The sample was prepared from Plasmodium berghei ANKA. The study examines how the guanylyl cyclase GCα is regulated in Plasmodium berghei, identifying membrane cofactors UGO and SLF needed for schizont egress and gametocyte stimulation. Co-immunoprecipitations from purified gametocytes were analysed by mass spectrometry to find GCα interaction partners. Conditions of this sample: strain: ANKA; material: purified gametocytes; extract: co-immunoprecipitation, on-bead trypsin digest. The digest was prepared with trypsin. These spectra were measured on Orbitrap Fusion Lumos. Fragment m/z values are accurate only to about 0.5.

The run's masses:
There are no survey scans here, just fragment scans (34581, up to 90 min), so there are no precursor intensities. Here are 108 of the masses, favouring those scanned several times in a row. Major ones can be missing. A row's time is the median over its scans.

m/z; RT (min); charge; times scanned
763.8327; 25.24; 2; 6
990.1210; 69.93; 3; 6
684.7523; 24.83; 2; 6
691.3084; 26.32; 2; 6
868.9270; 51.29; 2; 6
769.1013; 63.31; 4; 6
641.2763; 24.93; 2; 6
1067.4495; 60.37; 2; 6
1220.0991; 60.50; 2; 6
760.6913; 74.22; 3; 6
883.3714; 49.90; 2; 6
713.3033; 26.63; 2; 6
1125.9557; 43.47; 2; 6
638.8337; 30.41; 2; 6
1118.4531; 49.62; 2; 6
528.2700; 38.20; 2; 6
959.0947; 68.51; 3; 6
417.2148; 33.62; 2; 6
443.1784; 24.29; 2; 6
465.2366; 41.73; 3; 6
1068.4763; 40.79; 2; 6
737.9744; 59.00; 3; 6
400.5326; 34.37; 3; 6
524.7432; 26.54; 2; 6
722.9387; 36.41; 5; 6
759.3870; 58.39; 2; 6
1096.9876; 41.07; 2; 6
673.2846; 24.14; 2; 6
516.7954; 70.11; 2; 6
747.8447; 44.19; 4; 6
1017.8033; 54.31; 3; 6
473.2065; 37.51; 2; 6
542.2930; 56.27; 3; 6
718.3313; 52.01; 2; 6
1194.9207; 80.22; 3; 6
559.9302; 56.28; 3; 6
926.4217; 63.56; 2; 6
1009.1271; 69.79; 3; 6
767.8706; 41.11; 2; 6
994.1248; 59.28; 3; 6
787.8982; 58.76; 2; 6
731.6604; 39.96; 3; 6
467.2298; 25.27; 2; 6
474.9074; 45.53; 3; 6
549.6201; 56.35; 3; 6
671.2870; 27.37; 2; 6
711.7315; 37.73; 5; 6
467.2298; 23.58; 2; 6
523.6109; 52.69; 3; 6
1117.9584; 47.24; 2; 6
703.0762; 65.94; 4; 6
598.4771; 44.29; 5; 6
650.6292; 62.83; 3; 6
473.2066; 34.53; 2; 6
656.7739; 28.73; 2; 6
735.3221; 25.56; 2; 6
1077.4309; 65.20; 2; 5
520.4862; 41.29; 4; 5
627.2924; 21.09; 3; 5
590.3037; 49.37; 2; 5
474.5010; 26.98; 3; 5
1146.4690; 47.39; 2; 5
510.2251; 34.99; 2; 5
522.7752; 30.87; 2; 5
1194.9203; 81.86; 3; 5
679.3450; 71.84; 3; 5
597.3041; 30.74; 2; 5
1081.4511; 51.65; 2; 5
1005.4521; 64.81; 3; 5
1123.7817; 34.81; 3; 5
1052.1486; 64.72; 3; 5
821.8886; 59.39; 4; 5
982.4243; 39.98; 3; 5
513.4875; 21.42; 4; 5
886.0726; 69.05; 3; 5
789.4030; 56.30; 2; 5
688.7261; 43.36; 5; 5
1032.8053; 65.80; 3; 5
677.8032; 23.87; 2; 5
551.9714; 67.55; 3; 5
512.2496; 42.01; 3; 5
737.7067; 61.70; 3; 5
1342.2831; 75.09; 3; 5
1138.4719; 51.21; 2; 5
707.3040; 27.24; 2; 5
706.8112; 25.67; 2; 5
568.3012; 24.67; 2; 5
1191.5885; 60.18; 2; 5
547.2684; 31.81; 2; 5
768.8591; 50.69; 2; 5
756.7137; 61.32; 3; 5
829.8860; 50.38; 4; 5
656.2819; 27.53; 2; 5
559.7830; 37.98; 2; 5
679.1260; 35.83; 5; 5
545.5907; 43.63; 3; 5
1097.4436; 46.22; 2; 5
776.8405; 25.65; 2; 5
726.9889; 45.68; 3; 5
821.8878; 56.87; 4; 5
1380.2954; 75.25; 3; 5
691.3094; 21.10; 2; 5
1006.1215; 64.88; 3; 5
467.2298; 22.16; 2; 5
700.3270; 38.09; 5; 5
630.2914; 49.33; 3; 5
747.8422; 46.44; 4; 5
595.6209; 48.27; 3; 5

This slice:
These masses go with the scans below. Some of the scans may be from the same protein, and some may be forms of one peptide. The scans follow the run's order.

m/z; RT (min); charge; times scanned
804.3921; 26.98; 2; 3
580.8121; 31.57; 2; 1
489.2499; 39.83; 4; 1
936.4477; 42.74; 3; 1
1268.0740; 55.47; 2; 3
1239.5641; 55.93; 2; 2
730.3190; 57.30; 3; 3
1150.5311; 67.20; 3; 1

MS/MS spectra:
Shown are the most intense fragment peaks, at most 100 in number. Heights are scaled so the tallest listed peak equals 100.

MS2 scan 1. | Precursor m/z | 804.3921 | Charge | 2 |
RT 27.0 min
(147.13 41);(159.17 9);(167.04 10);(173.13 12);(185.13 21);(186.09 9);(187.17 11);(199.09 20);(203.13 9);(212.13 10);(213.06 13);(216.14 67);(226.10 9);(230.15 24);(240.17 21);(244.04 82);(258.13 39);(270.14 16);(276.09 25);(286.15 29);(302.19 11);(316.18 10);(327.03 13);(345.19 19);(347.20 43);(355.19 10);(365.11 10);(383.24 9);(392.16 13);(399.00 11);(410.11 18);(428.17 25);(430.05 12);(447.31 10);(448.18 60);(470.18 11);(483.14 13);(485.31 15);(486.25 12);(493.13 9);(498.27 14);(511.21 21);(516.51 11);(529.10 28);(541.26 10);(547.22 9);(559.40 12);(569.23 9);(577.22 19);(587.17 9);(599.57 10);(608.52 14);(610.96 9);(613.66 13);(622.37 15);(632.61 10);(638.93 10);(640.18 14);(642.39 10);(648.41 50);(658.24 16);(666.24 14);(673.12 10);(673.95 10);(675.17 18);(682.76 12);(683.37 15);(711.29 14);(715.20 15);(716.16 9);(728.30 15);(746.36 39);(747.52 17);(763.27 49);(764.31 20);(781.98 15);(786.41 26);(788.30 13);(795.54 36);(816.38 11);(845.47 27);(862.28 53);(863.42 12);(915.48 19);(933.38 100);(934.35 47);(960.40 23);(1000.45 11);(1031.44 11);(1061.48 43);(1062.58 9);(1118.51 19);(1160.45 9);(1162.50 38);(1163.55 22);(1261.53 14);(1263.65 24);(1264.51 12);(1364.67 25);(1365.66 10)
Leading candidate: (cam)-GETTTKAVDAETAEK (tentative) / GE(cam)TTTKAVDAETAEK (doubtful)
These differ only in where the modification sits.
Source protein: Immunoglobulin G-binding protein G (spg, P06654, Streptococcus sp.), a common contaminant, if the peptide is right
Ions assigned (first sequence): 147.13 (y1) | 216.14 (a2) | 226.10 (b2-H2O) | 244.04 (b2) | 258.13 (y2-H2O) | 276.09 (y2) | 327.03 (b3-H2O) | 345.19 (b3) | 347.20 (y3) | 428.17 (b4-H2O) | 448.18 (y4) | 529.10 (b5-H2O) | 547.22 (b5) | 577.22 (y5) | 648.41 (y6) | 658.24 (b6-NH3) | 675.17 (b6) | 682.76 (y13 2+) | 728.30 (b7-H2O) | 746.36 (b7) | 747.52 (b7 isotope) | 763.27 (y7) | 764.31 (y7 isotope) | 795.54 (precursor-H2O 2+) | 845.47 (b8) | 862.28 (y8) | 863.42 (y8 isotope) | 933.38 (y9) | 934.35 (y9 isotope) | 960.40 (b9) | 1031.44 (b10) | 1061.48 (y10) | 1062.58 (y10 isotope) | 1160.45 (b11) | 1162.50 (y11) | 1163.55 (y11 isotope) | 1261.53 (b12) | 1263.65 (y12) | 1264.51 (y12 isotope) | 1364.67 (y13) | 1365.66 (y13 isotope)

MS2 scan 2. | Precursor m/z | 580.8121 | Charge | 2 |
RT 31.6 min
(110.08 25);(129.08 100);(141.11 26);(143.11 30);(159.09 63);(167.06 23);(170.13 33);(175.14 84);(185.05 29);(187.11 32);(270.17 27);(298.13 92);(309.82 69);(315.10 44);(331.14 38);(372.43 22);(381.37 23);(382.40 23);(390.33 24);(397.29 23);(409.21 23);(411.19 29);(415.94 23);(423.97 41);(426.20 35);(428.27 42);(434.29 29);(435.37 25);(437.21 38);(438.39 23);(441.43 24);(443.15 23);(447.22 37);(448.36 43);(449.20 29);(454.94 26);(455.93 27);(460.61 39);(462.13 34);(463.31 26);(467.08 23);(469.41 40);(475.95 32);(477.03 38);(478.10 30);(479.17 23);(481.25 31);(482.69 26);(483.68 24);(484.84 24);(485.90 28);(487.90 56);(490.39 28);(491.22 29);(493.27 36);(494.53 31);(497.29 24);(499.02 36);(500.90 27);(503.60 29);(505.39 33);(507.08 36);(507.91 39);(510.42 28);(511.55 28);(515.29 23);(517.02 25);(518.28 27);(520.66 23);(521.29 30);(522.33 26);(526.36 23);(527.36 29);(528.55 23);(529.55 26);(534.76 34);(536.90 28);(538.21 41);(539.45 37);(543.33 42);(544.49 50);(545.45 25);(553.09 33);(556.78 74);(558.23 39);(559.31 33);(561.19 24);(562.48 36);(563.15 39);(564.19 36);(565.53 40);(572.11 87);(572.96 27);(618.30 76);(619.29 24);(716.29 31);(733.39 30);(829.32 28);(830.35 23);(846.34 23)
Leading candidate: WKIDGTERR (confident)
Ions assigned: 175.14 (y1) | 298.13 (b2-NH3) | 309.82 (y5 2+) | 315.10 (b2) | 331.14 (y2) | 411.19 (b3-NH3) | 423.97 (y7 2+) | 428.27 (b3) | 487.90 (y8 2+) | 543.33 (b4) | 561.19 (y4) | 572.11 (precursor-H2O 2+) | 618.30 (y5) | 619.29 (y5 isotope) | 733.39 (y6) | 846.34 (y7)

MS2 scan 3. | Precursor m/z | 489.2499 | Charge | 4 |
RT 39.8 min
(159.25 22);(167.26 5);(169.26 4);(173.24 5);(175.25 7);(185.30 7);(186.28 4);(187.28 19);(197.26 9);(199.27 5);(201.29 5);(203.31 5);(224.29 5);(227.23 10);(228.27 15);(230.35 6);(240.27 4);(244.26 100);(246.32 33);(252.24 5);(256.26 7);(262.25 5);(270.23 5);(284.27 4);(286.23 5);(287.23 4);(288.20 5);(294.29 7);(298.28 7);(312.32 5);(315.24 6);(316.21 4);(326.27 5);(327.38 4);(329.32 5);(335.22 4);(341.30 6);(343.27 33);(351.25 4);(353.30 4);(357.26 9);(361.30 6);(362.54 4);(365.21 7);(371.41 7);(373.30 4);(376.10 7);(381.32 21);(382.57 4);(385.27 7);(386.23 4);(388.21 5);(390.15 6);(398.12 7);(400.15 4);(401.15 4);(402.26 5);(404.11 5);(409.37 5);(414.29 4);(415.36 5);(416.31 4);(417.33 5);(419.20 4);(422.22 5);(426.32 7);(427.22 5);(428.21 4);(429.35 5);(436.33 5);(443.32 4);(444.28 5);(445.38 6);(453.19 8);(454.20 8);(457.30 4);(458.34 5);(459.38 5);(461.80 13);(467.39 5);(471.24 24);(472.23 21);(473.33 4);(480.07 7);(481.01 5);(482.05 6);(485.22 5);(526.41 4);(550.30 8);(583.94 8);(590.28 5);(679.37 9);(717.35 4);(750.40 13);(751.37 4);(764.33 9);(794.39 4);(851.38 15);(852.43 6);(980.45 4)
Leading candidate: GETTTKAVDAETAEK(cam)AFK (leaning) / GETTTKAVDAETAE(cam)KAFK (doubtful) / GETTTKAVDAETAEKAFK(cam) (doubtful)
These differ only in where the modification sits.
Source protein: Immunoglobulin G-binding protein G (spg, P06654, Streptococcus sp.), a common contaminant
Ions assigned (first sequence): 288.20 (b3) | 365.21 (y3) | 550.30 (y4) | 583.94 (y10 2+) | 679.37 (y5) | 750.40 (y6) | 751.37 (y6 isotope) | 851.38 (y7) | 852.43 (y7 isotope) | 980.45 (y8)

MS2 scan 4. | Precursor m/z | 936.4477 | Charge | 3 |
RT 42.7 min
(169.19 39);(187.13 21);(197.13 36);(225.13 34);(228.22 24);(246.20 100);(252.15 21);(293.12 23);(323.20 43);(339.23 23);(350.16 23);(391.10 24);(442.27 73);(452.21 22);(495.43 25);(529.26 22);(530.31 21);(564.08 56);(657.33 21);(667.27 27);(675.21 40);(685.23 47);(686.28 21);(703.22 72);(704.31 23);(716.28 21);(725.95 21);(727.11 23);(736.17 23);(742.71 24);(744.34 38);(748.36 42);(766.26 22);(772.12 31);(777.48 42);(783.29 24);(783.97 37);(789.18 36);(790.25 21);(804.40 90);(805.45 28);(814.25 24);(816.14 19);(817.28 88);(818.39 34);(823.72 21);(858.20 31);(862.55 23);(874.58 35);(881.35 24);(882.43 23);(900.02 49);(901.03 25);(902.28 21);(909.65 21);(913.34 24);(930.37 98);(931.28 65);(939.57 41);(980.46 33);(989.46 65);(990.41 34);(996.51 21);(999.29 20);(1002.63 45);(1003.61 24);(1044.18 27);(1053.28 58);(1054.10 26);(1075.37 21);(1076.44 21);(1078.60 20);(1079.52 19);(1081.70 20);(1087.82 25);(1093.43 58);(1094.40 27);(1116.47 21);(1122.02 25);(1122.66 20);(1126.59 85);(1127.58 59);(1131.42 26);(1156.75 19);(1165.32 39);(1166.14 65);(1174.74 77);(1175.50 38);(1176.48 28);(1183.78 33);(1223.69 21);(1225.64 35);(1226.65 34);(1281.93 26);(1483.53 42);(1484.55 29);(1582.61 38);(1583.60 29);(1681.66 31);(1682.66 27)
Leading candidate: ADYESHNLYTC(cam)EVVHK(cam)TSSSPVVK (leaning) / ADYESHNLYTC(cam)EVVH(cam)KTSSSPVVK (doubtful)
These differ only in where the modification sits.
Ions assigned (first sequence): 187.13 (b2) | 228.22 (y2-H2O) | 246.20 (y2) | 350.16 (b3) | 442.27 (y4) | 495.43 (y9 2+) | 529.26 (y5) | 685.23 (b6-H2O) | 686.28 (b6-H2O isotope) | 703.22 (b6) | 704.31 (b6 isotope) | 742.71 (b12 2+) | 748.36 (y19 3+) | 804.40 (y8) | 805.45 (y8 isotope) | 817.28 (b7) | 818.39 (b7 isotope) | 858.20 (y15 2+) | 874.58 (y22 3+) | 913.34 (b8-NH3) | 930.37 (b8) | 931.28 (b8 isotope) | 939.57 (y16 2+) | 989.46 (y9) | 990.41 (y9 isotope) | 996.51 (y17 2+) | 1002.63 (b16 2+) | 1044.18 (b17-H2O 2+ or y18-H2O 2+) | 1053.28 (y18 2+ or b17 2+) | 1075.37 (b9-H2O) | 1093.43 (b9) | 1094.40 (b9 isotope) | 1122.02 (y19 2+) | 1126.59 (y10) | 1127.58 (y10 isotope) | 1165.32 (y20 2+) | 1183.78 (b20 2+) | 1225.64 (y11) | 1226.65 (y11 isotope) | 1281.93 (b22 2+) | 1483.53 (b12) | 1484.55 (b12 isotope) | 1582.61 (b13) | 1583.60 (b13 isotope) | 1681.66 (b14) | 1682.66 (b14 isotope)

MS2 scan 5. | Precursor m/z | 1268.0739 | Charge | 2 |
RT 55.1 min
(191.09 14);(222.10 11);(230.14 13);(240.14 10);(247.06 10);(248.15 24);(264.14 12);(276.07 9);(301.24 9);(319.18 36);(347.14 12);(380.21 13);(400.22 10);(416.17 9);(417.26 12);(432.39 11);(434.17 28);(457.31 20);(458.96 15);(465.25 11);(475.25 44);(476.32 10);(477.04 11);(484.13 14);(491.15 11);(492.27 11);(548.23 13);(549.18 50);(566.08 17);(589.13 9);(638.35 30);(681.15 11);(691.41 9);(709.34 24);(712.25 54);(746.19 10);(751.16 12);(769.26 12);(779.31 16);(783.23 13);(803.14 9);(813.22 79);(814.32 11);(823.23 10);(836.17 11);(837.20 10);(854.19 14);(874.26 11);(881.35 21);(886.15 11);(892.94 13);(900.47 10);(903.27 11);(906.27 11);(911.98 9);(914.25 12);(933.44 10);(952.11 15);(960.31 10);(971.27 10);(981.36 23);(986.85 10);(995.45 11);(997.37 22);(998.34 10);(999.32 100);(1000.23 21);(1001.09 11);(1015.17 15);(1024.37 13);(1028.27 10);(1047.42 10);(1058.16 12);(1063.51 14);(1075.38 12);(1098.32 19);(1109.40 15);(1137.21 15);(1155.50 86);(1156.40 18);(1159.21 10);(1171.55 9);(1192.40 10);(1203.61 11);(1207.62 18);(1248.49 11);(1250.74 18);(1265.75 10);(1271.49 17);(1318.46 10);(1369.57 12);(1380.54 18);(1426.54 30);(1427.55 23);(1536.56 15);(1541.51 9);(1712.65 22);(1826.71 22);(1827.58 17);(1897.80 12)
Leading candidate: AFKQYAND(cam)NGVDGVWTYDDATK (fairly confident)
Source protein: Immunoglobulin G-binding protein G (spg, P06654, Streptococcus sp.), a common contaminant
Ions assigned: 191.09 (a2) | 248.15 (y2) | 319.18 (y3 or a3) | 347.14 (b3) | 416.17 (y4-H2O) | 434.17 (y4) | 475.25 (b4) | 476.32 (b4 isotope) | 549.18 (y5) | 638.35 (b5) | 709.34 (b6) | 712.25 (y6) | 813.22 (y7) | 814.32 (y7 isotope) | 823.23 (b7) | 981.36 (y8-H2O) | 995.45 (b8) | 999.32 (y8) | 1000.23 (y8 isotope) | 1098.32 (y9) | 1109.40 (b9) | 1155.50 (y10) | 1156.40 (y10 isotope) | 1159.21 (y20 2+) | 1248.49 (b11-NH3) | 1369.57 (y12) | 1380.54 (b12) | 1426.54 (y13) | 1427.55 (y13 isotope) | 1536.56 (b14) | 1712.65 (y15) | 1826.71 (y16) | 1827.58 (y16 isotope) | 1897.80 (y17)

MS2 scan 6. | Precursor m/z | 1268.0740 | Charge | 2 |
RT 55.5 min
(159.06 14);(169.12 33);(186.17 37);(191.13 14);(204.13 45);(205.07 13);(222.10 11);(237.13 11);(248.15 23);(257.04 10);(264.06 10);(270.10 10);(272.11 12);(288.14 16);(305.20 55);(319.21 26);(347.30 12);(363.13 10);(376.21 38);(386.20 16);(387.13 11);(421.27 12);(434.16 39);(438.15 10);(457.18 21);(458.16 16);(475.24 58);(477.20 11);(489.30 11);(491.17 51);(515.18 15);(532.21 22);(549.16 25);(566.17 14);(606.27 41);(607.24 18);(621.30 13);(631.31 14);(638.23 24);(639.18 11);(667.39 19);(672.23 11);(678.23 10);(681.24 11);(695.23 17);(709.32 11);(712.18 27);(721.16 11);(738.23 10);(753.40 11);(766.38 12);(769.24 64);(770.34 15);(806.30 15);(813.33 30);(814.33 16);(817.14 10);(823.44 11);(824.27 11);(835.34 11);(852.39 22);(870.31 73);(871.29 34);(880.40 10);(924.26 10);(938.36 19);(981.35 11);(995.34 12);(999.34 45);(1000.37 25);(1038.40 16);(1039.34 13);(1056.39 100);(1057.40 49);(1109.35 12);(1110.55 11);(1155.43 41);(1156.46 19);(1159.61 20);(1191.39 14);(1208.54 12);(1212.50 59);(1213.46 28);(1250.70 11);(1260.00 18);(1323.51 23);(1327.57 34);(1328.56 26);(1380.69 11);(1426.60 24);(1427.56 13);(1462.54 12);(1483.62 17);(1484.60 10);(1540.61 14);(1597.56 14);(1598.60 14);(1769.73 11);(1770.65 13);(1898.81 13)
Leading candidate: unknown

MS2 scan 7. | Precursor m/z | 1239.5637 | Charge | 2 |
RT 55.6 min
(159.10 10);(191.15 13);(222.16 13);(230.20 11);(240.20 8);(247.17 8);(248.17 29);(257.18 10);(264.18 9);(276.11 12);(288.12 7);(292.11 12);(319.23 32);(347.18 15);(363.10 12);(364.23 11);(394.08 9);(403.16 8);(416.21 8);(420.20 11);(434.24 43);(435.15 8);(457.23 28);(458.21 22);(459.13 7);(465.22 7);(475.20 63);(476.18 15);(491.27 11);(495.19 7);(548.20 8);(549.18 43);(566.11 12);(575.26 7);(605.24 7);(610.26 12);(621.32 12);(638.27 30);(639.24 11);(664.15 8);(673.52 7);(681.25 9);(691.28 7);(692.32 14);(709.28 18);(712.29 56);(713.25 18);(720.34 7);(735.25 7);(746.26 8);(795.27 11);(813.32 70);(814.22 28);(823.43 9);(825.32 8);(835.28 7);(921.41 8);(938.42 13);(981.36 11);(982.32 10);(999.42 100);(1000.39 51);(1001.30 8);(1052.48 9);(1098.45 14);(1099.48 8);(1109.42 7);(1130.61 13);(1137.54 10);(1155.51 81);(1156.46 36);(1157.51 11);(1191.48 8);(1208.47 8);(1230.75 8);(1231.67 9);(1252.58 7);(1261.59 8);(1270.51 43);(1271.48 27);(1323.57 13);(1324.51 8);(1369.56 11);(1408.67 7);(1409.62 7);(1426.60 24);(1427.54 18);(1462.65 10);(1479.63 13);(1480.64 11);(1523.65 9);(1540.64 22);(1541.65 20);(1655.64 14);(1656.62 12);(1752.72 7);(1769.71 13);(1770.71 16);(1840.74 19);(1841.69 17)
Compared with scan 5, this peptide measures about 57.02 Da lighter. The peaks in common include that scan's y5, y6, y7, y8, y9, y10, y12 and y13. Shifted by that mass: that scan's b8 to 938.42, b9 to 1052.48, b12 to 1323.57, b14 to 1479.63, y15 to 1655.64.
Leading candidate: AFKQYANDNGVDGVWTYDDATK (confident)
Source protein: Immunoglobulin G-binding protein G (spg, P06654, Streptococcus sp.), a common contaminant
Ions assigned: 159.10 (immonium W) | 191.15 (a2) | 230.20 (y2-H2O) | 248.17 (y2) | 319.23 (y3 or a3) | 347.18 (b3) | 416.21 (y4-H2O) | 434.24 (y4) | 435.15 (y4 isotope) | 457.23 (b4-H2O) | 475.20 (b4) | 476.18 (b4 isotope) | 549.18 (y5) | 610.26 (a5) | 621.32 (b5-NH3) | 638.27 (b5) | 639.24 (b5 isotope) | 681.25 (a6) | 691.28 (b6-H2O) | 692.32 (b6-NH3) | 709.28 (b6) | 712.29 (y6) | 713.25 (y6 isotope) | 795.27 (y7-H2O) | 813.32 (y7) | 814.22 (y7 isotope) | 823.43 (b7) | 921.41 (b8-NH3) | 938.42 (b8) | 981.36 (y8-H2O) | 999.42 (y8) | 1000.39 (y8 isotope) | 1052.48 (b9) | 1098.45 (y9) | 1099.48 (y9 isotope) | 1109.42 (b10) | 1130.61 (y20 2+) | 1137.54 (y10-H2O) | 1155.51 (y10) | 1156.46 (y10 isotope) | 1191.48 (b11-NH3) | 1208.47 (b11) | 1230.75 (precursor-H2O 2+) | 1252.58 (y11-H2O) | 1270.51 (y11) | 1271.48 (y11 isotope) | 1323.57 (b12) | 1324.51 (b12 isotope) | 1369.56 (y12) | 1408.67 (y13-H2O) | 1426.60 (y13) | 1427.54 (y13 isotope) | 1462.65 (b14-NH3) | 1479.63 (b14) | 1480.64 (b14 isotope) | 1523.65 (y14-NH3) | 1540.64 (y14) | 1541.65 (y14 isotope) | 1655.64 (y15) | 1656.62 (y15 isotope) | 1752.72 (y16-NH3) | 1769.71 (y16) | 1770.71 (y16 isotope) | 1840.74 (y17) | 1841.69 (y17 isotope)

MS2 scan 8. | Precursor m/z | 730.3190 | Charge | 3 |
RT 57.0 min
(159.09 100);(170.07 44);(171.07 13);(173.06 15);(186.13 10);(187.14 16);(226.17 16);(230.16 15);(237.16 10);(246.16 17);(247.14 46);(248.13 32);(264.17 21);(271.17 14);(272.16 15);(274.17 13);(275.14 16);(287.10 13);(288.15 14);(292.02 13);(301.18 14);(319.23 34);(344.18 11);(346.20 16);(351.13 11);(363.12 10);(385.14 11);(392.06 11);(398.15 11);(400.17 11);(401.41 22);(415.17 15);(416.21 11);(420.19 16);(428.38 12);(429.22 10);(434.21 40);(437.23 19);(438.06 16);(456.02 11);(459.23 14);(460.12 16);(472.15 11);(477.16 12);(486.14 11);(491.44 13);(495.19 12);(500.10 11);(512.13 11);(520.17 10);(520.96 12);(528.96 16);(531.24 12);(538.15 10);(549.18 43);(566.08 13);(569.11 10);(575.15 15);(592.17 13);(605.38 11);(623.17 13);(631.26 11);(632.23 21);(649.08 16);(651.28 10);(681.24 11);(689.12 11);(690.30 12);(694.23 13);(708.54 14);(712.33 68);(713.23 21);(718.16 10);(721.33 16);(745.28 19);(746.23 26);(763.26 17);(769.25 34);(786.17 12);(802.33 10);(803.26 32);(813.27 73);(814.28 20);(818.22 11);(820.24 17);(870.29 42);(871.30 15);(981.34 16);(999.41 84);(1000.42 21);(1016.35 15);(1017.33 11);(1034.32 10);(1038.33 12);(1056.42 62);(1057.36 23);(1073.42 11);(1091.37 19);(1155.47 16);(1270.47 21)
Against scan 7, the neutral mass is about 289.18 Da lighter. The peaks in common include scan 7's y2, y4, y5, y6, y7, y8, y10 and y11. Shifted by that mass: scan 7's b9 to 763.26 (b6 here), b10 to 820.24 (b7 here), b12 to 1034.32 (b9 here).
Leading candidate: QYAND(cam)NGVDGVWTYDDATK (leaning)
Source protein: Immunoglobulin G-binding protein G (spg, P06654, Streptococcus sp.), a common contaminant, if the peptide is right
Ions assigned: 159.09 (immonium W) | 230.16 (y2-H2O) | 248.13 (y2) | 275.14 (y5 2+ or b2-NH3) | 292.02 (b2) | 301.18 (y3-H2O) | 319.23 (y3) | 363.12 (b3) | 434.21 (y4) | 460.12 (b4-NH3 or b8 2+) | 477.16 (b4) | 531.24 (y5-H2O) | 549.18 (y5) | 631.26 (b5-H2O) | 632.23 (b5-NH3) | 694.23 (y6-H2O) | 712.33 (y6) | 713.23 (y6 isotope) | 745.28 (b6-H2O) | 746.23 (b6-NH3) | 763.26 (b6) | 803.26 (b7-NH3) | 813.27 (y7) | 814.28 (y7 isotope) | 820.24 (b7) | 999.41 (y8) | 1000.42 (y8 isotope) | 1016.35 (b9-H2O) | 1017.33 (b9-H2O isotope) | 1034.32 (b9) | 1073.42 (b10-H2O) | 1091.37 (b10) | 1155.47 (y10) | 1270.47 (y11)

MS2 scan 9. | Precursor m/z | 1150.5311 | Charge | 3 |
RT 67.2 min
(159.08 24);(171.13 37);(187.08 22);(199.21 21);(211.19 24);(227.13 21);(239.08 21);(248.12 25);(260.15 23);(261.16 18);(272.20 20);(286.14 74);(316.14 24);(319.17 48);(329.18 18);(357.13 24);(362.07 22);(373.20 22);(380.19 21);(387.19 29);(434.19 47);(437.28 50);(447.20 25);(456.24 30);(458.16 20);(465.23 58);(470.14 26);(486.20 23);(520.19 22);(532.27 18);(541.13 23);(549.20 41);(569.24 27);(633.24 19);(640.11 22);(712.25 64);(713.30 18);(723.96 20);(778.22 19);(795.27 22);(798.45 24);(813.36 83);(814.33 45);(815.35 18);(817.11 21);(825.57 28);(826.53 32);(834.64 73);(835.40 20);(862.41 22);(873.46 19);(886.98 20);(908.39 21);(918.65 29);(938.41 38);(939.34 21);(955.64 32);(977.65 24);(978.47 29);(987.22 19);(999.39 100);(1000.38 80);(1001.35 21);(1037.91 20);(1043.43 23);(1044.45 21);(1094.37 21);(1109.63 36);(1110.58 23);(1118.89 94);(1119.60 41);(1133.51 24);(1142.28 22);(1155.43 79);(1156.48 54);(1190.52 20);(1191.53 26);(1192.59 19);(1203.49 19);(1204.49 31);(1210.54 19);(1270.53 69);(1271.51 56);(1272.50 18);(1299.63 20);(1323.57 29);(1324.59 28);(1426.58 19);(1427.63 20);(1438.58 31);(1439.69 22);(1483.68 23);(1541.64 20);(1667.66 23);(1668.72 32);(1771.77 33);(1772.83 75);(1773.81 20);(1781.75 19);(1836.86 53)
Leading candidate: AVDAETAE(cam)KAFKQYANDNGVDGVWTYDDATK (tentative) / AVDAETAEK(cam)AFKQYANDNGVDGVWTYDDATK (doubtful)
These differ only in where the modification sits.
Source protein: Immunoglobulin G-binding protein G (spg, P06654, Streptococcus sp.), a common contaminant, if the peptide is right
Ions assigned (first sequence): 159.08 (immonium W) | 171.13 (b2) | 248.12 (y2) | 286.14 (b3) | 319.17 (y3) | 329.18 (a4) | 357.13 (b4) | 434.19 (y4) | 458.16 (a5) | 486.20 (b5) | 549.20 (y5) | 569.24 (b6-H2O) | 712.25 (y6) | 713.30 (y6 isotope) | 723.96 (b13 2+) | 813.36 (y7) | 814.33 (y7 isotope) | 955.64 (b17 2+) | 999.39 (y8) | 1000.38 (y8 isotope) | 1043.43 (b10) | 1155.43 (y10) | 1156.48 (y10 isotope) | 1190.52 (b11) | 1204.49 (y21 2+) | 1270.53 (y11) | 1271.51 (y11 isotope) | 1426.58 (y13) | 1427.63 (y13 isotope)

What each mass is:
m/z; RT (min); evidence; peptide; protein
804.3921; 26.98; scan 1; (cam)-GETTTKAVDAETAEK (only a guess); spg of Streptococcus sp., a contaminant, if the peptide is right
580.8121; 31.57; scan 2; WKIDGTERR; -
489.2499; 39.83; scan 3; GETTTKAVDAETAEK(cam)AFK (site uncertain); spg of Streptococcus sp., a contaminant
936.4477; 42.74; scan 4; ADYESHNLYTC(cam)EVVHK(cam)TSSSPVVK (site uncertain); -
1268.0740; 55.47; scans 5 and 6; AFKQYAND(cam)NGVDGVWTYDDATK; spg of Streptococcus sp., a contaminant
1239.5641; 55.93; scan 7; AFKQYANDNGVDGVWTYDDATK; spg of Streptococcus sp., a contaminant
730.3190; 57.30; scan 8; QYAND(cam)NGVDGVWTYDDATK (uncertain); spg of Streptococcus sp., a contaminant, if the peptide is right
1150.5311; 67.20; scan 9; AVDAETAE(cam)KAFKQYANDNGVDGVWTYDDATK (only a guess); spg of Streptococcus sp., a contaminant, if the peptide is right

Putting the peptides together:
- Scans 3, 5 and 7: 2 peptides of Immunoglobulin G-binding protein G (spg, P06654, Streptococcus sp.), a common contaminant. These scans cover residues 310-346 of its 448 residues. Scans 1, 8 and 9 may belong here too.